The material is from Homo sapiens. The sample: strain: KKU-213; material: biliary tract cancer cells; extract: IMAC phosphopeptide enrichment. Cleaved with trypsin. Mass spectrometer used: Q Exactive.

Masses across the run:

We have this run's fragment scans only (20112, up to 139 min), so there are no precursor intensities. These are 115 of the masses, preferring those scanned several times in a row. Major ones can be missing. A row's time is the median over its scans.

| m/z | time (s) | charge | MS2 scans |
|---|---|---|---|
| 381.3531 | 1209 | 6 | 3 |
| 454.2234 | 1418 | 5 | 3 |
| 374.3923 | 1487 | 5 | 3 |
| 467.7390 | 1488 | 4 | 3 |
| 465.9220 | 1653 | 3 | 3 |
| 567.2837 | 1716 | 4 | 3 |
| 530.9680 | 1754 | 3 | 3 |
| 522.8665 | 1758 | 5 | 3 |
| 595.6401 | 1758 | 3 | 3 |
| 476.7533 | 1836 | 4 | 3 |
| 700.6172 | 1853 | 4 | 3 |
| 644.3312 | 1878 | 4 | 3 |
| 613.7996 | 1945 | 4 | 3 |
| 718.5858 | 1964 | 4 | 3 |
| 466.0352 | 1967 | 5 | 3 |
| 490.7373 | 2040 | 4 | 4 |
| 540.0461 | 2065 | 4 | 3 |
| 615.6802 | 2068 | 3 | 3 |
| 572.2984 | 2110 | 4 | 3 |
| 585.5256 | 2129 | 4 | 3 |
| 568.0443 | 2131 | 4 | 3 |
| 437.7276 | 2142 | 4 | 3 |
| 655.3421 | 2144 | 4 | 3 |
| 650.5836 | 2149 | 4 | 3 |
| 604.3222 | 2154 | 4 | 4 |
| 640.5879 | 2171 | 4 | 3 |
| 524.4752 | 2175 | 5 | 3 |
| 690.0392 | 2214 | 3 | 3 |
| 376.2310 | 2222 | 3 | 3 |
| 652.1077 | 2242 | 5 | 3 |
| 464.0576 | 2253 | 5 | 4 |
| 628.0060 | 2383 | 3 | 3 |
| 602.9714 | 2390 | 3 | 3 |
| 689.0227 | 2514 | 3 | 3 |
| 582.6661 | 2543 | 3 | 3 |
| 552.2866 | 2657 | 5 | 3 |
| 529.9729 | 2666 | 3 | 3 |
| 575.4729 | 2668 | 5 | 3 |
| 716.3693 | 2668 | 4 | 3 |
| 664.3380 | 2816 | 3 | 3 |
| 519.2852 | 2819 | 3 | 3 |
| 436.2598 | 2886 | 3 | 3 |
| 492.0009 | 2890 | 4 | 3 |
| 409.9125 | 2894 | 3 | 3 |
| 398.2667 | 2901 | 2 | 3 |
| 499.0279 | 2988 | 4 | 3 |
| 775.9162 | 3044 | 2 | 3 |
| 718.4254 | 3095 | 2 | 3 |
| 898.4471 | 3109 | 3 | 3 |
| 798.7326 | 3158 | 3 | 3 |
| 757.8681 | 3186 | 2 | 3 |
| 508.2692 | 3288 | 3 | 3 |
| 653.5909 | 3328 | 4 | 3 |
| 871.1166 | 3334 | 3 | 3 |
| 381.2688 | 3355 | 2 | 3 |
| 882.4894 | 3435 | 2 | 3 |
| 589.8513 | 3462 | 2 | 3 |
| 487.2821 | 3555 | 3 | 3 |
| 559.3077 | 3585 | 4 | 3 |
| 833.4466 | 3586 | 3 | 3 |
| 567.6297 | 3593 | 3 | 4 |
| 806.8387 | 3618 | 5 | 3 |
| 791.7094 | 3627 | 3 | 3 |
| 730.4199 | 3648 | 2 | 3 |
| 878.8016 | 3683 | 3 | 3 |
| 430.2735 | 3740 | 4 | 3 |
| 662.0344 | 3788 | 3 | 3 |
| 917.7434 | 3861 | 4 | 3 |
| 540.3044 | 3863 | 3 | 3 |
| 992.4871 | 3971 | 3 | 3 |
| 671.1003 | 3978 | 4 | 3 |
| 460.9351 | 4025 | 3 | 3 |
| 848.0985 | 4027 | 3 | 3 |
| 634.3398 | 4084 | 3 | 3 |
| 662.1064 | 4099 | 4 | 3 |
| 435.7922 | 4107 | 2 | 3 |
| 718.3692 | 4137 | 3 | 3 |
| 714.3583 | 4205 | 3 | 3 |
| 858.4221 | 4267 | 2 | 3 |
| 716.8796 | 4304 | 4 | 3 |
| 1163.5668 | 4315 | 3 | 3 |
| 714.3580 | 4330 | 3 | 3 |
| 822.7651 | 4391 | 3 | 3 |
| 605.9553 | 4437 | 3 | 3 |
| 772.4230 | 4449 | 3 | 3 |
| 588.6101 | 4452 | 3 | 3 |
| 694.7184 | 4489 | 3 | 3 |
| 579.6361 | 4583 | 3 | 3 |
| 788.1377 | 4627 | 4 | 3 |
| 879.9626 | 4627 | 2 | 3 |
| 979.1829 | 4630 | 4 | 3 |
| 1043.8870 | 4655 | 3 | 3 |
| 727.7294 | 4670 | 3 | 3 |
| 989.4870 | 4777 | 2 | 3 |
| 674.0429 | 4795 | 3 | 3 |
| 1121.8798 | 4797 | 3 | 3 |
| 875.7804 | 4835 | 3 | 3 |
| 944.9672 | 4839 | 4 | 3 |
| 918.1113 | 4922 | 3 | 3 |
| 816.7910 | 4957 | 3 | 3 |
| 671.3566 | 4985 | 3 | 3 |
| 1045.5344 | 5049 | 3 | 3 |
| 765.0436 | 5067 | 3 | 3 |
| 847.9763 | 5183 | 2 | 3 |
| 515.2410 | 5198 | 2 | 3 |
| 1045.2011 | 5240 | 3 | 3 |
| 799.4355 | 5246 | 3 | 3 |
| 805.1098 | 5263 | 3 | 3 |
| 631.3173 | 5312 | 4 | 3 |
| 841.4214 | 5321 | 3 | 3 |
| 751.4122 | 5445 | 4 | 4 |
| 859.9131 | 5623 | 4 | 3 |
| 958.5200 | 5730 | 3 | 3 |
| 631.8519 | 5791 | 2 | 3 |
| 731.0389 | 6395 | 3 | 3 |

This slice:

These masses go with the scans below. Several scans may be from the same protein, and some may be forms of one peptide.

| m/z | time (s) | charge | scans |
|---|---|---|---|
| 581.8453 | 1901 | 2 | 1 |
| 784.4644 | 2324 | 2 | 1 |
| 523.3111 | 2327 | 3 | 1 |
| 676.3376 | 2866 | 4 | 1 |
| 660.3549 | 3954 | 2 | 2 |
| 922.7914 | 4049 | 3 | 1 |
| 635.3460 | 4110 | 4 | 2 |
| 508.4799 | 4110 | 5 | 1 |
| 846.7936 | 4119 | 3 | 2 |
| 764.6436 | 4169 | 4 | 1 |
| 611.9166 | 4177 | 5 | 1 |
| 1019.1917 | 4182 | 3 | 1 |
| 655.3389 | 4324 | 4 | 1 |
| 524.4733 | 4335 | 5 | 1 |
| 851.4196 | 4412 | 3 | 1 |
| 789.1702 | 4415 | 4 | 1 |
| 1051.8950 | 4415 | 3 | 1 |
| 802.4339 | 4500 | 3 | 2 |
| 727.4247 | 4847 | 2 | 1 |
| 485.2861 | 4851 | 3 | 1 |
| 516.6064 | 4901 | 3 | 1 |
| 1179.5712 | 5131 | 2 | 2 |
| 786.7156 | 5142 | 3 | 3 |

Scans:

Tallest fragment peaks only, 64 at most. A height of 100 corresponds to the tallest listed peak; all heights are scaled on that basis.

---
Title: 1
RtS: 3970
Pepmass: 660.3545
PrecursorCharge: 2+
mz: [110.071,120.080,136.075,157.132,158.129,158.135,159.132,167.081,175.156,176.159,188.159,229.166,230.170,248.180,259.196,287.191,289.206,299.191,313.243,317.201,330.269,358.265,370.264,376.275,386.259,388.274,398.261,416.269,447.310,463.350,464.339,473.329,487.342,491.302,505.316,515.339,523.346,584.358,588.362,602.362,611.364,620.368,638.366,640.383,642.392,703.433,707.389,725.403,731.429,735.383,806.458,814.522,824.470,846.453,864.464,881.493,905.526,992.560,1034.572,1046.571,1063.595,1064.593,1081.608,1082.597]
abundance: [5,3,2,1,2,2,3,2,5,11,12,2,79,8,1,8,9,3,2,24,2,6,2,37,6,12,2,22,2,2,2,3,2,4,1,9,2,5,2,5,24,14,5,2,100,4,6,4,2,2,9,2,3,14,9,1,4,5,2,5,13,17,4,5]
Rank 1: (+229.16)-SVVS(+79.97)FDK(+229.16) - 99%
Fragment ions: F immonium 120.080, whole tag 230.170, a1 289.206, b1 317.201, y1-H2O 358.265, y1 376.275, a2 388.274, b2-H2O 398.261, b2 416.269, a3 487.342, y2 491.302, b3 515.339, b4-H3PO4 584.358, precursor-H3PO4(2+) 611.364, y3 638.366, y4-H3PO4 707.389, b5-H3PO4 731.429, y5-H3PO4 806.458, b6-H3PO4 846.453, y6-H3PO4 905.526

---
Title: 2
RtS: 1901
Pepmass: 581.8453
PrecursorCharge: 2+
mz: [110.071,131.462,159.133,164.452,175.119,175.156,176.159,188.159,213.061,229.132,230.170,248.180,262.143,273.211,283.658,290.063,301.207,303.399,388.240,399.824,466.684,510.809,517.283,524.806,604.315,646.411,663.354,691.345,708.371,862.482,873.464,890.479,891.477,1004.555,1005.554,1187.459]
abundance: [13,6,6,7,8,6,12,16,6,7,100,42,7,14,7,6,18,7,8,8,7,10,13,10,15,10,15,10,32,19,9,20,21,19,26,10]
Rank 1: not identified

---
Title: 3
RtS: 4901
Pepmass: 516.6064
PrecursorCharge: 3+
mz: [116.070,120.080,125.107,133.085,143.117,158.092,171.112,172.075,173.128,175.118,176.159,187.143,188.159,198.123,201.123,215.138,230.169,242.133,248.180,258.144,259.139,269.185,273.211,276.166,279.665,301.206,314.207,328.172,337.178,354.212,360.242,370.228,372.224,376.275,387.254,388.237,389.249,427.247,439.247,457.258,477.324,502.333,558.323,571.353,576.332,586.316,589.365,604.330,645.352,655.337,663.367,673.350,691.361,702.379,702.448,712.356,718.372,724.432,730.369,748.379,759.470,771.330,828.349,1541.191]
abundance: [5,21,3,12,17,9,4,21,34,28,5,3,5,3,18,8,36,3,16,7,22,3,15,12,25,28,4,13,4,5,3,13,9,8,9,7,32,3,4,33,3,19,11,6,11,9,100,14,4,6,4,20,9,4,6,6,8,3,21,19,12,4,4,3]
Rank 1: (+229.16)-ASS(+79.97)FSGISILTR - 90%; else (+229.16)-AS(+79.97)SFSGISILTR - 5%
Localization is not certain.
Fragment ions, assuming the first: F immonium 120.080, GI-CO internal 143.117, y1-NH3 158.092, GI internal 171.112, IS-CO internal 173.128, y1 175.118, LT-CO internal 187.143, IS internal 201.123, LT internal 215.138, whole tag 230.169, SGI internal 258.144, y2-NH3 259.139, a1 273.211, y2 276.166, b1 301.206, ISI internal 314.207, a2 360.242, b2-H2O 370.228, y3-NH3 372.224, b2 388.237, y3 389.249, b3-H3PO4 457.258, y4 502.333, y5-H2O 571.353, y5 589.365, b4-H3PO4 604.330, b5-H3PO4 691.361, y6 702.448, b6-H3PO4 748.379, y7 759.470, b5-H2O 771.330, b6-H2O 828.349

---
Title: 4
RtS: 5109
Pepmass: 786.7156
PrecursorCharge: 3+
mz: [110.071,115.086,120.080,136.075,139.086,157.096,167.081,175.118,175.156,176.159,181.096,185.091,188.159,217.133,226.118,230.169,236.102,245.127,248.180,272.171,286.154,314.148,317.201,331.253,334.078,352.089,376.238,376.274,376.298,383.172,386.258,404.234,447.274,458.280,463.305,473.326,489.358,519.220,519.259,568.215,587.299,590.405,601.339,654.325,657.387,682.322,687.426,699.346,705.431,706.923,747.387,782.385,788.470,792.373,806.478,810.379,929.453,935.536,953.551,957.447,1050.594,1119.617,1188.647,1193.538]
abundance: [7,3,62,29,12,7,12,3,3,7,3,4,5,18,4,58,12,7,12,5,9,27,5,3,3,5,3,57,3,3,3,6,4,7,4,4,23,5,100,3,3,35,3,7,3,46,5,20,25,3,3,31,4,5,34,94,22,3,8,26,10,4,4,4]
Rank 1: (+229.16)-SSDYQFPSS(+79.97)PFTDTLK(+229.16) - 85%; else (+229.16)-SSDYQFPS(+79.97)SPFTDTLK(+229.16) - 15%
Localization is not certain.
Fragment ions, assuming the first: F immonium 120.080, Y immonium 136.075, PS-CO internal 157.096, PS-H2O internal 167.081, PS internal 185.091, FP-CO internal 217.133, whole tag 230.169, FP internal 245.127, b1 317.201, PSS(+79.97)-H2O internal 334.078, PSS(+79.97) internal 352.089, a2 376.238, y1 376.274, b2 404.234, y2 489.358, b3 519.259, y3 590.405, a4 654.325, b4 682.322, y4-H2O 687.426, y4 705.431, a5 782.385, y5-H2O 788.470, b5-H2O 792.373, y5 806.478, b5 810.379, a6 929.453, y6-H2O 935.536, y6 953.551, b6 957.447, y7 1050.594, y8-H3PO4 1119.617

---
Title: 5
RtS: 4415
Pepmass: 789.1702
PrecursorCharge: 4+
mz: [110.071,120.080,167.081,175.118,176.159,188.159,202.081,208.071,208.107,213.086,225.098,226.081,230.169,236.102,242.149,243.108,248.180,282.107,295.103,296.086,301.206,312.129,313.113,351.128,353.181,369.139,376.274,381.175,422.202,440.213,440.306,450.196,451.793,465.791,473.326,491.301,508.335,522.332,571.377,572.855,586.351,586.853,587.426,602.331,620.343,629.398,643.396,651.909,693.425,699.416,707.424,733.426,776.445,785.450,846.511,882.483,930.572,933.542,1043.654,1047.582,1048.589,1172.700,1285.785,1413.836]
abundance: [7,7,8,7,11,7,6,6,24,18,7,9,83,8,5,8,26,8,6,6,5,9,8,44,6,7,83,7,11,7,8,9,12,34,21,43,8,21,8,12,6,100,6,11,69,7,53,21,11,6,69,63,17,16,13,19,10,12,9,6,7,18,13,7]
Rank 1: (+229.16)-K(+229.16)NTQIELQSS(+79.97)PDVQNSLLEDK(+229.16) - 75%; else (+229.16)-K(+229.16)NTQIELQS(+79.97)SPDVQNSLLEDK(+229.16) - 20%
Localization is not certain.
Fragment ions, assuming the first: NS internal 202.081, PD internal 213.086, whole tag 230.169, QI internal 242.149, QN internal 243.108, y1 376.274, PDVQ internal 440.213, b4(2+) 465.791, y2 491.301, b5(2+) 522.332, b6(2+) 586.853, b1 587.426, y3-H2O 602.331, y3 620.343, b7(2+) 643.396, b8(2+) 707.424, y4 733.426, b10-H3PO4(2+) 785.450, y5 846.511, b4 930.572, y6 933.542, b5 1043.654, y7 1047.582, y7 13C 1048.589, b6 1172.700, b7 1285.785, b8 1413.836

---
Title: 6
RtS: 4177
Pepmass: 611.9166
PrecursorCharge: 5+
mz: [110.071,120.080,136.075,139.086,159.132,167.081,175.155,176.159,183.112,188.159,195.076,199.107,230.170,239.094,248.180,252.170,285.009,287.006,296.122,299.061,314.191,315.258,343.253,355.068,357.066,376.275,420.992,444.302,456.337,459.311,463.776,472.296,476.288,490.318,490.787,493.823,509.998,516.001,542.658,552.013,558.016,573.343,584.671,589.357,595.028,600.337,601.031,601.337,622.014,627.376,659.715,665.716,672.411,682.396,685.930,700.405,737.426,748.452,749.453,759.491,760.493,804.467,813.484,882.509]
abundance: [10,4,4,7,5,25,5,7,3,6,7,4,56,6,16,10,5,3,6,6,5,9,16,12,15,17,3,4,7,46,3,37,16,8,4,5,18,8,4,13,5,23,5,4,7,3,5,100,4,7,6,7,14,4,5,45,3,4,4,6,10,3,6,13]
Rank 1: (+229.16)-IEEVLS(+79.97)PEGS(+79.97)PSK(+229.16)S(+79.97)PSK(+229.16)K(+229.16) - 60%; else (+229.16)-IEEVLS(+79.97)PEGSPS(+79.97)K(+229.16)S(+79.97)PSK(+229.16)K(+229.16) - 25%; else (+229.16)-IEEVLSPEGS(+79.97)PS(+79.97)K(+229.16)S(+79.97)PSK(+229.16)K(+229.16) - 5%
Localization is not certain.
Fragment ions, assuming the first: whole tag 230.170, a1 315.258, b1 343.253, y1 376.275, a2 444.302, y4(2+) 459.311, b2 472.296, y5-H3PO4(2+) 493.823, y8(3+) 542.658, a3 573.343, b3 601.337, a4 672.411, b4-H2O 682.396, b4 700.405, b5 813.484, b6-H3PO4 882.509

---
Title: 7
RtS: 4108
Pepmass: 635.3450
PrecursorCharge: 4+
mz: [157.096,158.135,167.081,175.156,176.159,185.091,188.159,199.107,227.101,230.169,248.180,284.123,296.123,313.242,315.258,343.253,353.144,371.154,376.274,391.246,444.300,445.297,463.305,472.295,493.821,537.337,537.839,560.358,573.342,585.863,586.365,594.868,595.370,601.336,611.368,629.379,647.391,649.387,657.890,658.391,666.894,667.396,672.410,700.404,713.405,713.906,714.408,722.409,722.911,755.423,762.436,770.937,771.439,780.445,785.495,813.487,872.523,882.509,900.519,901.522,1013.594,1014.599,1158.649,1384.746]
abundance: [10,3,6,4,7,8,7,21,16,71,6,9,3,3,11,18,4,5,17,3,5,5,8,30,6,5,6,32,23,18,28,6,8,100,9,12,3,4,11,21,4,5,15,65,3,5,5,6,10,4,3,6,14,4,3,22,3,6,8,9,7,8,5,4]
Rank 1: (+229.16)-IEEVLSPEGSPSK(+229.16)S(+79.97)PSK(+229.16) - 90%; else (+229.16)-IEEVLSPEGSPS(+79.97)K(+229.16)SPSK(+229.16) - 5%
Localization is not certain.
Fragment ions, assuming the first: SP-CO internal 157.096, SP-H2O internal 167.081, SP internal 185.091, PE-CO internal 199.107, PE internal 227.101, whole tag 230.169, PEG internal 284.123, a1 315.258, b1 343.253, SPEG internal 371.154, y1 376.274, a2 444.300, y2-H2O 445.297, y2 463.305, b2 472.295, y5-H3PO4(2+) 493.821, y6-H3PO4(2+) 537.337, y6-H3PO4(2+) 13C 537.839, y3 560.358, a3 573.342, y7-H3PO4(2+) 585.863, b3 601.336, y4-H3PO4 629.379, y9-H3PO4(2+) 657.890, a4 672.410, b4 700.404, y10-H3PO4(2+) 722.409, y11-H3PO4(2+) 770.937, a5 785.495, b5 813.487, a6 872.523, b6-H2O 882.509, b6 900.519, b6 13C 901.522

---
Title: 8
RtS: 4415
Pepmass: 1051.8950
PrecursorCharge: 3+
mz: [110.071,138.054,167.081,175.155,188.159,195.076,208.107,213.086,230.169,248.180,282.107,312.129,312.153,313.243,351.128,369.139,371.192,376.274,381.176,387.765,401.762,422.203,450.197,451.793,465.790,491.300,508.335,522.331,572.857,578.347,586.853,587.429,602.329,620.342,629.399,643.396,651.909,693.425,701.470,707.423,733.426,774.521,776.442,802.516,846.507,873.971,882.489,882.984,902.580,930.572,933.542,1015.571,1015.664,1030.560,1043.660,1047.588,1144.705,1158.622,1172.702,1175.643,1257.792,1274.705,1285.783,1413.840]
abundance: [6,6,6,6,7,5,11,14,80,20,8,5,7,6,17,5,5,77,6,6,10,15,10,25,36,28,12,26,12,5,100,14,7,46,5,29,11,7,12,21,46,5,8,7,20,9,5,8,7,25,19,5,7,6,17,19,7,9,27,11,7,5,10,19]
Rank 1: (+229.16)-K(+229.16)NTQIELQSS(+79.97)PDVQNSLLEDK(+229.16) - 80%; else (+229.16)-K(+229.16)NTQIELQS(+79.97)SPDVQNSLLEDK(+229.16) - 20%
Localization is not certain.
Fragment ions, assuming the first: PD internal 213.086, whole tag 230.169, PDV internal 312.153, QIE internal 371.192, y1 376.274, b3(2+) 401.762, b4(2+) 465.790, y2 491.300, b5(2+) 522.331, b6-NH3(2+) 578.347, b6(2+) 586.853, b1 587.429, y3-H2O 602.329, y3 620.342, b7(2+) 643.396, b2 701.470, b8(2+) 707.423, y4 733.426, a3 774.521, b3 802.516, y5 846.507, a4 902.580, b4 930.572, y6 933.542, a5 1015.664, y7-NH3 1030.560, b5 1043.660, y7 1047.588, a6 1144.705, y8-NH3 1158.622, b6 1172.702, y8 1175.643, a7 1257.792, y9 1274.705, b7 1285.783, b8 1413.840

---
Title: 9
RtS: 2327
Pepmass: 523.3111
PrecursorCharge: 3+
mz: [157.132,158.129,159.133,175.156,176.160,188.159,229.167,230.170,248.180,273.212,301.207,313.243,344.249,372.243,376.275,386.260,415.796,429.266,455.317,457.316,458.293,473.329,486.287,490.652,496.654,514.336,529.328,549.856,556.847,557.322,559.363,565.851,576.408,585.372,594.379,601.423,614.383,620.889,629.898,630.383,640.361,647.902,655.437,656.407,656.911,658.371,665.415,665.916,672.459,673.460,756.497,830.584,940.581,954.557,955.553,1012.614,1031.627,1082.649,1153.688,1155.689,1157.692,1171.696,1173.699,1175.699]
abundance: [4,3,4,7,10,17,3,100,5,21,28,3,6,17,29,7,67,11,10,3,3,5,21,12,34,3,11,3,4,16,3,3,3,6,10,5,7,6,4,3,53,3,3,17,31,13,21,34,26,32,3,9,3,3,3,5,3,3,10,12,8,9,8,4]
Rank 1: (+229.16)-AAGGAT(+79.97)PK(+229.16)K(+229.16) - 99%
Fragment ions: whole tag 230.170, a1 273.212, b1 301.207, a2 344.249, b2 372.243, y1 376.275, y3(2+) 415.796, b3 429.266, y4-H3PO4(2+) 457.316, a4 458.293, b4 486.287, precursor-H3PO4(3+) 490.652, a5 529.328, y7-H3PO4(2+) 549.856, b5 557.322, y8-H3PO4(2+) 585.372, b6-H3PO4 640.361, y3 830.584

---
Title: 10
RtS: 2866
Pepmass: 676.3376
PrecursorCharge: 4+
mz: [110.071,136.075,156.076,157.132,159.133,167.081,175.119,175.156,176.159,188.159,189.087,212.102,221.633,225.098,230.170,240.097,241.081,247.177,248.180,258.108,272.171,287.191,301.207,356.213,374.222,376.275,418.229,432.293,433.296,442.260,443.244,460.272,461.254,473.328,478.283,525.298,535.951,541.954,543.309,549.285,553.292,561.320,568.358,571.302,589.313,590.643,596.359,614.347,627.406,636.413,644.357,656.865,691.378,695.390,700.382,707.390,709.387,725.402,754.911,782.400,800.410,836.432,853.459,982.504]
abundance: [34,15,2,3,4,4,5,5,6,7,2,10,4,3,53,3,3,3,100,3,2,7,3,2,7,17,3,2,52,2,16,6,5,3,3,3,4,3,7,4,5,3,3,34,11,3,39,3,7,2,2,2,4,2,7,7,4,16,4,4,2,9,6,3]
Rank 1: not identified

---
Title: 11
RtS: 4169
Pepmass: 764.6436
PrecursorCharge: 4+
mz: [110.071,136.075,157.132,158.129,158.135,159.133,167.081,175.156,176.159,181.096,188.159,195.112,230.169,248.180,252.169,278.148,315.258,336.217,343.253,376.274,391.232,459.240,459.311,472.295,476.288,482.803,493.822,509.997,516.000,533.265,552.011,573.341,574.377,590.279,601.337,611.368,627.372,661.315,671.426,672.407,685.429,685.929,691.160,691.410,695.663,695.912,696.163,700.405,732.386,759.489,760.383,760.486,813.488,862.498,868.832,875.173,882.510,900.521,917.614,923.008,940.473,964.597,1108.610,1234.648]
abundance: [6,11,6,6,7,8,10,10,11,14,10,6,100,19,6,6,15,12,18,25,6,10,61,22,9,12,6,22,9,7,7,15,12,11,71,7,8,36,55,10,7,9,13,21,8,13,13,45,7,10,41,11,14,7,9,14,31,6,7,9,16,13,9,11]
Rank 1: (+229.16)-IEEVLSPEGS(+79.97)PS(+79.97)K(+229.16)S(+79.97)PSK(+229.16)K(+229.16) - 45%; else (+229.16)-IEEVLS(+79.97)PEGS(+79.97)PSK(+229.16)S(+79.97)PSK(+229.16)K(+229.16) - 40%; else (+229.16)-IEEVLS(+79.97)PEGSPS(+79.97)K(+229.16)S(+79.97)PSK(+229.16)K(+229.16) - 10%
Localization is not certain.
Fragment ions, assuming the first: whole tag 230.169, a1 315.258, b1 343.253, y1 376.274, y4(2+) 459.311, b2 472.295, y5-H3PO4(2+) 493.822, a3 573.341, b3 601.337, a4 672.407, b4 700.405, precursor-NH3(4+) 760.383, b5 813.488, b6-H2O 882.510, b6 900.521, y4 917.614, b8-H2O 1108.610

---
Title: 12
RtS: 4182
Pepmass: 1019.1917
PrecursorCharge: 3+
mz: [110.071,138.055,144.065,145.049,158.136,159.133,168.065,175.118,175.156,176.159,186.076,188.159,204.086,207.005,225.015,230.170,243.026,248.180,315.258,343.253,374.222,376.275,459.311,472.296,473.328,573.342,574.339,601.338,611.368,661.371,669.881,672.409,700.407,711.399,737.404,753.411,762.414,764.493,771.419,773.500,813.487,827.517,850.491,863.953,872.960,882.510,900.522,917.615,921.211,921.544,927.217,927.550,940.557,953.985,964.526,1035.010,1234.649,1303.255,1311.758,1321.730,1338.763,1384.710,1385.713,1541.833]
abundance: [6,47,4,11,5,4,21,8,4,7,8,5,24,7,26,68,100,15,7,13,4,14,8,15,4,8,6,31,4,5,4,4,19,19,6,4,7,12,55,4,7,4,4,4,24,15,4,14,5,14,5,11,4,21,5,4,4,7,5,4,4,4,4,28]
Against scan 7, the neutral mass is about 517.20 Da heavier. The peaks in common include scan 7's b1, b2, b3, b4, b5 and y1.
Rank 1: (+229.16)-IEEVLS(+79.97)PEGS(+79.97)PSK(+229.16)S(+79.97)PSK(+229.16)K(+229.16) - 70%; else (+229.16)-IEEVLS(+79.97)PEGS(+79.97)PS(+79.97)K(+229.16)SPSK(+229.16)K(+229.16) - 15%; else anything else - 15%
Localization is not certain.
Fragment ions, assuming the first: whole tag 230.170, a1 315.258, b1 343.253, y1 376.275, y4(2+) 459.311, b2 472.296, a3 573.342, b3 601.338, a4 672.409, b4 700.407, y8-H3PO4(2+) 764.493, b5 813.487, b6-H3PO4 882.510, y4 917.615

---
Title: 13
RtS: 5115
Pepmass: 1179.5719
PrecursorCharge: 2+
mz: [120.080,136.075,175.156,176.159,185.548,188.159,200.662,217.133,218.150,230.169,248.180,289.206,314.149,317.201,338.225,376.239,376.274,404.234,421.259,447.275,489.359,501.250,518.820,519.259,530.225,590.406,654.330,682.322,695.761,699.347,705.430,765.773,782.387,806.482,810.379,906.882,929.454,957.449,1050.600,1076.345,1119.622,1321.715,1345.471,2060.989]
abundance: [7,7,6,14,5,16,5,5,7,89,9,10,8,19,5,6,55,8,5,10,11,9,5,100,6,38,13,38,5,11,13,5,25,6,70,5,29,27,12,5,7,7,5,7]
Same neutral mass as scan 4, at another charge and at about the same time. Shared peaks include that scan's b5, b6, y1, y2, y3, y4, y5 and y7.
Rank 1: (+229.16)-SSDYQFPSS(+79.97)PFTDTLK(+229.16) - 90%; else (+229.16)-SSDYQFPS(+79.97)SPFTDTLK(+229.16) - 5%
Localization is not certain.
Fragment ions, assuming the first: F immonium 120.080, Y immonium 136.075, whole tag 230.169, a1 289.206, b1 317.201, a2 376.239, y1 376.274, b2 404.234, y2 489.359, b3-H2O 501.250, b3 519.259, y3 590.406, a4 654.330, b4 682.322, y4 705.430, a5 782.387, y5 806.482, b5 810.379, a6 929.454, b6 957.449, y7 1050.600, y8-H3PO4 1119.622

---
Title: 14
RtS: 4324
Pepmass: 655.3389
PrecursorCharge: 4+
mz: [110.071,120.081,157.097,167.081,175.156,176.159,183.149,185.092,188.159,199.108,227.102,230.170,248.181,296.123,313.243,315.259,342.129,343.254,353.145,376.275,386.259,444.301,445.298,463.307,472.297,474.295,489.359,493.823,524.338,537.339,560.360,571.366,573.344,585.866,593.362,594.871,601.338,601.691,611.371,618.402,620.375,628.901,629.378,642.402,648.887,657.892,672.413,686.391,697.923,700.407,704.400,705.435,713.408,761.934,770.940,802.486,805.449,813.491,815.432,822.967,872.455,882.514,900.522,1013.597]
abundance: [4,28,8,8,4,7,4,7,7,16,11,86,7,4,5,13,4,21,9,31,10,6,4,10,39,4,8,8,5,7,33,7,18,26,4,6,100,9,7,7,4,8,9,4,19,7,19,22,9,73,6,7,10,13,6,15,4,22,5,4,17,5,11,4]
Against scan 7, this peptide measures about 79.98 Da heavier. Recurring here: scan 7's b1, b2, b3, b4, b5, y1, y2 and y3.
Rank 1: (+229.16)-IEEVLS(+79.97)PEGSPSK(+229.16)S(+79.97)PSK(+229.16) - 85%; else (+229.16)-IEEVLSPEGS(+79.97)PSK(+229.16)S(+79.97)PSK(+229.16) - 10%
Localization is not certain.
Fragment ions, assuming the first: SP-CO internal 157.097, SP-H2O internal 167.081, SP internal 185.092, PE-CO internal 199.108, PE internal 227.102, whole tag 230.170, a1 315.259, b1 343.254, y1 376.275, a2 444.301, y2-H2O 445.298, y2 463.307, b2 472.297, y5-H3PO4(2+) 493.823, y6-H3PO4(2+) 537.339, y3 560.360, a3 573.344, y7-H3PO4(2+) 585.866, b3 601.338, y4-H3PO4 629.378, y9-H3PO4(2+) 657.892, a4 672.413, b4 700.407, y11-H3PO4(2+) 770.940, b5 813.491, b6-H3PO4 882.514

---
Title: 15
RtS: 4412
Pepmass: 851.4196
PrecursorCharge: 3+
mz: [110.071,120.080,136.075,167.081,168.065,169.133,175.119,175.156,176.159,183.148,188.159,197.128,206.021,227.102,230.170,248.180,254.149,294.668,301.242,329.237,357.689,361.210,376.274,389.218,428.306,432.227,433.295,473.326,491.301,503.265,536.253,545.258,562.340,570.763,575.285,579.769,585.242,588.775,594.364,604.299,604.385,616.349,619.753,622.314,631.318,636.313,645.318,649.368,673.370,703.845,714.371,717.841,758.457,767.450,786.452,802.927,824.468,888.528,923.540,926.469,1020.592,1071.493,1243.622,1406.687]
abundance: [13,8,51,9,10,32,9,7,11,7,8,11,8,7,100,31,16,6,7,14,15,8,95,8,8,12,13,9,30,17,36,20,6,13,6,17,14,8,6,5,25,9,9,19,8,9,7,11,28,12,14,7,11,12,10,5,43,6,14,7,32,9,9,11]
Rank 1: (+229.16)-SDRGS(+79.97)GQGDSLYPVGYLDK(+229.16) - 98%
Fragment ions: Y immonium 136.075, PV-CO internal 169.133, PV internal 197.128, whole tag 230.170, PVG internal 254.149, b3(2+) 294.668, b5-H3PO4(2+) 357.689, y1 376.274, b2 432.227, y2 491.301, b9-H3PO4(2+) 536.253, b10-H3PO4(2+) 579.769, b9(2+) 585.242, y3 604.385, b10-H2O(2+) 619.753, b11-H3PO4(2+) 636.313, PVGYLD internal 645.318, b5-H3PO4 714.371, b12-H3PO4(2+) 717.841, y4 767.450, y5 824.468, y6 923.540, y7 1020.592, b9-H3PO4 1071.493

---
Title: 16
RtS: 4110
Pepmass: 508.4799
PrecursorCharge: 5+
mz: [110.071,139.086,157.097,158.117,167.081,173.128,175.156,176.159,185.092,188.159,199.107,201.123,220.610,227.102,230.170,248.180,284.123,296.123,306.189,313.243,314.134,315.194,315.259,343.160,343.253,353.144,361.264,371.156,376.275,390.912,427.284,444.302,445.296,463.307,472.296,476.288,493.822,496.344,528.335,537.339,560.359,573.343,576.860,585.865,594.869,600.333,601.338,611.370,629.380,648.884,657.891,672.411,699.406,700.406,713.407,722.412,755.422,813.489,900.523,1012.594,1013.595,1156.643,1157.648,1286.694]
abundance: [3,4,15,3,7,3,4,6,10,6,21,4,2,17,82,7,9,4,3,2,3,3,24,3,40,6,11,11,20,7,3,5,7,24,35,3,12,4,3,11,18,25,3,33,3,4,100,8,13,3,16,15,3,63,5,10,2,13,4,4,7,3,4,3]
The same neutral mass as scan 7, at another charge and at about the same time. Shared peaks include scan 7's b2, b3, b4, b5, b6, y1, y2 and y3.
Rank 1: (+229.16)-IEEVLSPEGSPSK(+229.16)S(+79.97)PSK(+229.16) - 98%
Fragment ions: SP-CO internal 157.097, SP-H2O internal 167.081, LS-CO internal 173.128, SP internal 185.092, PE-CO internal 199.107, LS internal 201.123, PE internal 227.102, whole tag 230.170, PEG internal 284.123, SPE-H2O internal 296.123, SPE internal 314.134, y4-H3PO4(2+) 315.194, a1 315.259, b1 343.253, SPEG internal 371.156, y1 376.275, a2 444.302, y2-H2O 445.296, y2 463.307, b2 472.296, y5-H3PO4(2+) 493.822, y6-H3PO4(2+) 537.339, y3 560.359, a3 573.343, y7-H3PO4(2+) 585.865, b3 601.338, y4-H3PO4 629.380, y9-H3PO4(2+) 657.891, a4 672.411, b4 700.406, y10-H3PO4(2+) 722.412, b5 813.489, b6 900.523

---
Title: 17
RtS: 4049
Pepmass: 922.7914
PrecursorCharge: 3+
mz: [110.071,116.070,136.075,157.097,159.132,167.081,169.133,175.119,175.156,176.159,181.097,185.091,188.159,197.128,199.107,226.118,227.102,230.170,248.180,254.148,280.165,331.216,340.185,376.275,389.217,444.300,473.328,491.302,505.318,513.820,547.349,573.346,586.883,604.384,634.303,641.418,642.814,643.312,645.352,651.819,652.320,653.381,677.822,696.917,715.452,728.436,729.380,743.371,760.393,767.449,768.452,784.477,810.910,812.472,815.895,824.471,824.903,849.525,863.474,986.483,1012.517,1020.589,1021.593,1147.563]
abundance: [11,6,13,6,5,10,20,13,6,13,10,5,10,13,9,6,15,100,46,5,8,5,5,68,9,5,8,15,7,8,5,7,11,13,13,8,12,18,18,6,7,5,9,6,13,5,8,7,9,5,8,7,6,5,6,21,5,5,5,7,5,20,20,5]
Rank 1: (+229.16)-GRSDRGSGQGDS(+79.97)LYPVGYLDK(+229.16) as its M+1 isotope - 40%; else (+229.16)-GRSDRGSGQ(+0.98)GDS(+79.97)LYPVGYLDK(+229.16) - 25%; else (+229.16)-GRSDRGS(+79.97)GQGDSLYPVGYLDK(+229.16) as its M+1 isotope - 15%; else (+229.16)-GRSDRGSGQGDSLY(+79.97)PVGYLDK(+229.16) as its M+1 isotope - 5%
Fragment ions, assuming the first: Y immonium 136.075, whole tag 230.170, PVG internal 254.148, y1 376.275, y2 491.302, y3 604.384, b11-H2O(2+) 642.814, b11-NH3(2+) 643.312, b4 645.352, b11(2+) 651.819, b11(2+) 13C 652.320, y4 767.449, y4 13C 768.452, y5 824.471, y7 1020.589, y7 13C 1021.593

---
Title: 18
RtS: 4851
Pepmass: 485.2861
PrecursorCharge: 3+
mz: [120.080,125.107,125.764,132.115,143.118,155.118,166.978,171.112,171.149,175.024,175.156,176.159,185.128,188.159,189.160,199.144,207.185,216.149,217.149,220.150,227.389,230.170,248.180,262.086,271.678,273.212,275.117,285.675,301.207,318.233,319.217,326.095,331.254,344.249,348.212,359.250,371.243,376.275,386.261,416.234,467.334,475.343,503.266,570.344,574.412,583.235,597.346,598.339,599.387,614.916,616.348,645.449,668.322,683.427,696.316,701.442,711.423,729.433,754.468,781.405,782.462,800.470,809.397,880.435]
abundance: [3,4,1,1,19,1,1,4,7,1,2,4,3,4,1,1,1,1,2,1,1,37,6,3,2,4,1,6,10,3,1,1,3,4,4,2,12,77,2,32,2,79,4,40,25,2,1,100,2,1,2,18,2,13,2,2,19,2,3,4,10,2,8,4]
Rank 1: (+229.16)-ADS(+79.97)LLAVVK(+229.16) - 99%
Fragment ions: AV-CO internal 143.118, AV internal 171.112, VV-CO internal 171.149, LA internal 185.128, VV internal 199.144, whole tag 230.170, a1 273.212, b1 301.207, y1-NH3 359.250, y1 376.275, b2 416.234, y2 475.343, y3 574.412, b3 583.235, b4-H3PO4 598.339, y4 645.449, a4 668.322, b4 696.316, b5-H3PO4 711.423, a5 781.405, b6-H3PO4 782.462, b5 809.397, b6 880.435

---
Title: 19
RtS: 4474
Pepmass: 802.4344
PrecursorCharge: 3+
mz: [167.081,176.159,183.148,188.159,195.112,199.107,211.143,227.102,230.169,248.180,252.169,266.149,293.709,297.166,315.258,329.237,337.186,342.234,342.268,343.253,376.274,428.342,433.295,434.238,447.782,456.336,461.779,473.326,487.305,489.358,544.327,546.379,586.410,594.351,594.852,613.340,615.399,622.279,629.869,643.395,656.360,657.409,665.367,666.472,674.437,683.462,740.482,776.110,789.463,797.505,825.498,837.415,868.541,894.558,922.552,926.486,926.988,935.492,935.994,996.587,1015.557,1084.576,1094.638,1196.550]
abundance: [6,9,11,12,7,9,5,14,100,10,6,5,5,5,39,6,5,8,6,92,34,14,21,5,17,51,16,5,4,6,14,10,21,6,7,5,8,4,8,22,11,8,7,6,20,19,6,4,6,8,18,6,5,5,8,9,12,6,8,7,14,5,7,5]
Rank 1: (+229.16)-LIPIT(+79.97)GGN(+0.98)ARSPEDQLGK(+229.16) - 35%; else (+229.16)-LIPITGGNARS(+79.97)PEDQLGK(+229.16) as its M+1 isotope - 35%; else (+229.16)-LIPIT(+79.97)GGNARSPEDQLGK(+229.16) as its M+1 isotope - 15%
Fragment ions, assuming the first: IP-CO internal 183.148, PE-CO internal 199.107, IP internal 211.143, PE internal 227.102, whole tag 230.169, a1 315.258, b1 343.253, y1 376.274, a2 428.342, y2 433.295, b2 456.336, y3 546.379, y10-H2O(2+) 656.360, y4-NH3 657.409, y10(2+) 665.367, b4 666.472, y4 674.437, y5 789.463, y16-H3PO4(2+) 926.486, y16-H3PO4(2+) 13C 926.988, y7 1015.557, y8-H2O 1084.576

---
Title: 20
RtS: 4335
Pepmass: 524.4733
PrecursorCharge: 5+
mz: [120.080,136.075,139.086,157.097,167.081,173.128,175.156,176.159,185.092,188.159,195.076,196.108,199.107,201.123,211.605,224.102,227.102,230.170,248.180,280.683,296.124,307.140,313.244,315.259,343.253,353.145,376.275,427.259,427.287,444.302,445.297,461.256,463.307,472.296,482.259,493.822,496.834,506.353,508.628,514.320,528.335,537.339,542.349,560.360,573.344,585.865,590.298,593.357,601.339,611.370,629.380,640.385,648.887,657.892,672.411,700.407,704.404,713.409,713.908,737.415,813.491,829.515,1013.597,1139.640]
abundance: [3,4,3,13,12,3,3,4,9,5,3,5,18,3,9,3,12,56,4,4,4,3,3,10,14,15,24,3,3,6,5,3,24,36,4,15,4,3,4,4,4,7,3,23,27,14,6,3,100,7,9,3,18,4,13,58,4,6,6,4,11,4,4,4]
The same neutral mass as scan 14, at another charge and at about the same time. Shared peaks include scan 14's b1, b2, b3, b4, b5, y1, y2 and y3.
Rank 1: (+229.16)-IEEVLS(+79.97)PEGSPSK(+229.16)S(+79.97)PSK(+229.16) - 95%
Fragment ions: SP-CO internal 157.097, SP-H2O internal 167.081, SP internal 185.092, PE-CO internal 199.107, PE internal 227.102, whole tag 230.170, y3(2+) 280.683, a1 315.259, b1 343.253, y1 376.275, a2 444.302, y2-H2O 445.297, y2 463.307, b2 472.296, y5-H3PO4(2+) 493.822, y6-H3PO4(2+) 537.339, y3-H2O 542.349, y3 560.360, a3 573.344, y7-H3PO4(2+) 585.865, b3 601.339, y4-H3PO4 629.380, y9-H3PO4(2+) 657.892, a4 672.411, b4 700.407, b5 813.491

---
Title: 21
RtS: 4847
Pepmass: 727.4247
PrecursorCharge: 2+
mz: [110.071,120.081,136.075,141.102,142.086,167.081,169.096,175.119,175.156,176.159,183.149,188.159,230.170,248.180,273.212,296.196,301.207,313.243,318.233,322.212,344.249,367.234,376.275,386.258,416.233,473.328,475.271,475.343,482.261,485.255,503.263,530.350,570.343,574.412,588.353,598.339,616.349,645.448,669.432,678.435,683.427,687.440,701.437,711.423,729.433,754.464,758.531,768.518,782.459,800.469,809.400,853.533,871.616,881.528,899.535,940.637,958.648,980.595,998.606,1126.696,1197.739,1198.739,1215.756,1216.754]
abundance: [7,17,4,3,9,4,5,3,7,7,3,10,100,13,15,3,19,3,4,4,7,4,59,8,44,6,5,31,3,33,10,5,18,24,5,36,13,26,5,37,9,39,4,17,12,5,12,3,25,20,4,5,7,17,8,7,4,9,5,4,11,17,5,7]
Same neutral mass as scan 18, in a different charge state and at about the same time. Shared peaks include scan 18's b1, b2, b5, y1, y2, y3 and y4.
Rank 1: (+229.16)-ADS(+79.97)LLAVVK(+229.16) - 99%
Fragment ions: whole tag 230.170, a1 273.212, b1 301.207, y1 376.275, b2 416.233, y2 475.343, b3-H3PO4 485.255, y3 574.412, b4-H3PO4 598.339, y4 645.448, precursor-H3PO4(2+) 678.435, b5-H3PO4 711.423, y5 758.531, b6-H3PO4 782.459, b5 809.400, y6 871.616, b7-H3PO4 881.528, y7-H3PO4 940.637, b8-H3PO4 980.595

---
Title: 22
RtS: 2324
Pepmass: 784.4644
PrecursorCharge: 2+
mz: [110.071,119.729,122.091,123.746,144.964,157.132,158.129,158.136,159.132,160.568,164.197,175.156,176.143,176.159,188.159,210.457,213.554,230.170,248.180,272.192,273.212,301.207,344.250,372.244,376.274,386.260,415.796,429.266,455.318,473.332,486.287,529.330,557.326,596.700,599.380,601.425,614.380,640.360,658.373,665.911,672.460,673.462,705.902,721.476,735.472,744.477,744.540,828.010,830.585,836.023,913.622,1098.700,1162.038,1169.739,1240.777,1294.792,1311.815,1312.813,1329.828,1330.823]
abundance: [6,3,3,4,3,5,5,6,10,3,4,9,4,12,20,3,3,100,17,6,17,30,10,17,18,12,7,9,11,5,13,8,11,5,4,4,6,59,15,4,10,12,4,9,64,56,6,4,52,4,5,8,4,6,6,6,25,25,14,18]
The same neutral mass as scan 9, at another charge and at about the same time. Recurring here: that scan's b1, b2, b3, b4, b5, y1 and y3.
Rank 1: (+229.16)-AAGGAT(+79.97)PK(+229.16)K(+229.16) - 99%
Fragment ions: whole tag 230.170, a1 273.212, b1 301.207, a2 344.250, b2 372.244, y1 376.274, b3 429.266, b4 486.287, a5 529.330, b5 557.326, b6-H3PO4 640.360, precursor-H3PO4(2+) 735.472, y3 830.585, y4-H3PO4 913.622, y7-H3PO4 1098.700, y8-H3PO4 1169.739

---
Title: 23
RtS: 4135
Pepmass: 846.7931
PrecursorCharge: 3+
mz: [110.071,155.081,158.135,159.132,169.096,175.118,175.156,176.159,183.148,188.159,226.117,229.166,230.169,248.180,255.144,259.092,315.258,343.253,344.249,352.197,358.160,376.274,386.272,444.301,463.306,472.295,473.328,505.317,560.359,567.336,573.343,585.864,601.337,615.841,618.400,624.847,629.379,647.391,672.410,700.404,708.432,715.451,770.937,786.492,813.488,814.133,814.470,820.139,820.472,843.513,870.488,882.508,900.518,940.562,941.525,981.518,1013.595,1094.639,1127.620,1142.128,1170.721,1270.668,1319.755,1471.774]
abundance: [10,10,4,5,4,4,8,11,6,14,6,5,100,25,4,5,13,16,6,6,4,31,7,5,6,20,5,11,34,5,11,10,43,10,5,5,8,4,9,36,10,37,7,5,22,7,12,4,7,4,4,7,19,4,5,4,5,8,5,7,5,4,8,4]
The same neutral mass as scan 16, at another charge and at about the same time. A modification may sit on another residue here, which would move the fragments between the two sites. The peaks in common include that scan's b2, b3, b4, b5, b6, y1, y2 and y3.
Rank 1: (+229.16)-IEEVLSPEGSPS(+79.97)K(+229.16)SPSK(+229.16) - 75%; else (+229.16)-IEEVLSPEGSPSK(+229.16)S(+79.97)PSK(+229.16) - 25%
Localization is not certain.
Fragment ions, assuming the first: whole tag 230.169, EE internal 259.092, a1 315.258, b1 343.253, EEV internal 358.160, y1 376.274, a2 444.301, y2 463.306, b2 472.295, y3 560.359, a3 573.343, y7-H3PO4(2+) 585.864, b3 601.337, y4-H2O 629.379, y4 647.391, a4 672.410, b4 700.404, y11-H3PO4(2+) 770.937, b5 813.488, precursor-H3PO4(3+) 814.133, precursor-H3PO4(3+) 13C 814.470, b6-H2O 882.508, b6 900.518, y7-H3PO4 1170.721, b10 1270.668

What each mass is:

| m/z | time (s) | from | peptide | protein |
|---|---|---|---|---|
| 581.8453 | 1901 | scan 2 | unassigned | - |
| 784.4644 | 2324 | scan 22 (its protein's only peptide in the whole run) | (+229.16)-AAGGAT(+79.97)PK(+229.16)K(+229.16) | H1-2 (rests on one peptide) |
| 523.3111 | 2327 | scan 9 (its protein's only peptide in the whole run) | (+229.16)-AAGGAT(+79.97)PK(+229.16)K(+229.16) | H1-2 (rests on one peptide) |
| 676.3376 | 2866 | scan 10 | unassigned | - |
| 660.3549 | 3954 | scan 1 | (+229.16)-SVVS(+79.97)FDK(+229.16) | SAFB |
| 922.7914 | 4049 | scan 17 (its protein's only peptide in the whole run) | (+229.16)-GRSDRGSGQGDS(+79.97)LYPVGYLDK(+229.16) as its M+1 isotope (modification uncertain) | EMC4 (rests on one peptide) |
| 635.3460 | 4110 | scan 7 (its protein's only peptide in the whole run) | (+229.16)-IEEVLSPEGSPSK(+229.16)S(+79.97)PSK(+229.16) (site uncertain) | ADD3 (rests on one peptide) |
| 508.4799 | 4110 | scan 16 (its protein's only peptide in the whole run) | (+229.16)-IEEVLSPEGSPSK(+229.16)S(+79.97)PSK(+229.16) | ADD3 (rests on one peptide) |
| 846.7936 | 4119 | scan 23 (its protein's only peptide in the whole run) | (+229.16)-IEEVLSPEGSPS(+79.97)K(+229.16)SPSK(+229.16) (site uncertain) | ADD3 (rests on one peptide) |
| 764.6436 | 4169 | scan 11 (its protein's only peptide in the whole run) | (+229.16)-IEEVLSPEGS(+79.97)PS(+79.97)K(+229.16)S(+79.97)PSK(+229.16)K(+229.16) (site uncertain) | ADD3 (rests on one peptide) |
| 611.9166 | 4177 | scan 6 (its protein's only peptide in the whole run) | (+229.16)-IEEVLS(+79.97)PEGS(+79.97)PSK(+229.16)S(+79.97)PSK(+229.16)K(+229.16) (site uncertain) | ADD3 (rests on one peptide) |
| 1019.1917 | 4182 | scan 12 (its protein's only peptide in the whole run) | (+229.16)-IEEVLS(+79.97)PEGS(+79.97)PSK(+229.16)S(+79.97)PSK(+229.16)K(+229.16) (site uncertain) | ADD3 (rests on one peptide) |
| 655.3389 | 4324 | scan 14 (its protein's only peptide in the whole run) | (+229.16)-IEEVLS(+79.97)PEGSPSK(+229.16)S(+79.97)PSK(+229.16) (site uncertain) | ADD3 (rests on one peptide) |
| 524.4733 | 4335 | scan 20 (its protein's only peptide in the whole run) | (+229.16)-IEEVLS(+79.97)PEGSPSK(+229.16)S(+79.97)PSK(+229.16) | ADD3 (rests on one peptide) |
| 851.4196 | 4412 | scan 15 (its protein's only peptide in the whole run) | (+229.16)-SDRGS(+79.97)GQGDSLYPVGYLDK(+229.16) | EMC4 (rests on one peptide) |
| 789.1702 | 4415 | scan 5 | (+229.16)-K(+229.16)NTQIELQSS(+79.97)PDVQNSLLEDK(+229.16) (site uncertain) | TASOR |
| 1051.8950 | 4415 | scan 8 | (+229.16)-K(+229.16)NTQIELQSS(+79.97)PDVQNSLLEDK(+229.16) (site uncertain) | TASOR |
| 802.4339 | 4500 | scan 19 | (+229.16)-LIPIT(+79.97)GGN(+0.98)ARSPEDQLGK(+229.16) (modification uncertain) | TASOR |
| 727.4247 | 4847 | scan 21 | (+229.16)-ADS(+79.97)LLAVVK(+229.16) | SAFB (or a close relative) |
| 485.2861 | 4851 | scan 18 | (+229.16)-ADS(+79.97)LLAVVK(+229.16) | SAFB (or a close relative) |
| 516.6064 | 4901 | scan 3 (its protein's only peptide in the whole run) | (+229.16)-ASS(+79.97)FSGISILTR (site uncertain) | R3HDM2 (rests on one peptide) |
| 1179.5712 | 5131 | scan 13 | (+229.16)-SSDYQFPSS(+79.97)PFTDTLK(+229.16) (site uncertain) | TASOR |
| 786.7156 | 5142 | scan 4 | (+229.16)-SSDYQFPSS(+79.97)PFTDTLK(+229.16) (site uncertain) | TASOR |

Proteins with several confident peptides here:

- Scans 1, 18 and 21: 2 peptides of Scaffold attachment factor B1 (SAFB, Q15424). These scans cover residues 286-294 and 601-607 of its 915 residues. 1 of the peptides could also come from a close relative.
- Scans 4, 5, 8, 13 and 19: 3 peptides of Protein TASOR (TASOR, Q9UK61). These scans cover residues 917-934, 971-986 and 1543-1563 of its 1670 residues.
- Scans 6, 7, 11, 12, 14, 16, 20 and 23: 2 peptides of Gamma-adducin (ADD3, Q9UEY8). These scans cover residues 668-685 of its 706 residues.
- Scans 15 and 17: 2 peptides of ER membrane protein complex subunit 4 (EMC4, Q5J8M3). These scans cover residues 30-50 of its 183 residues.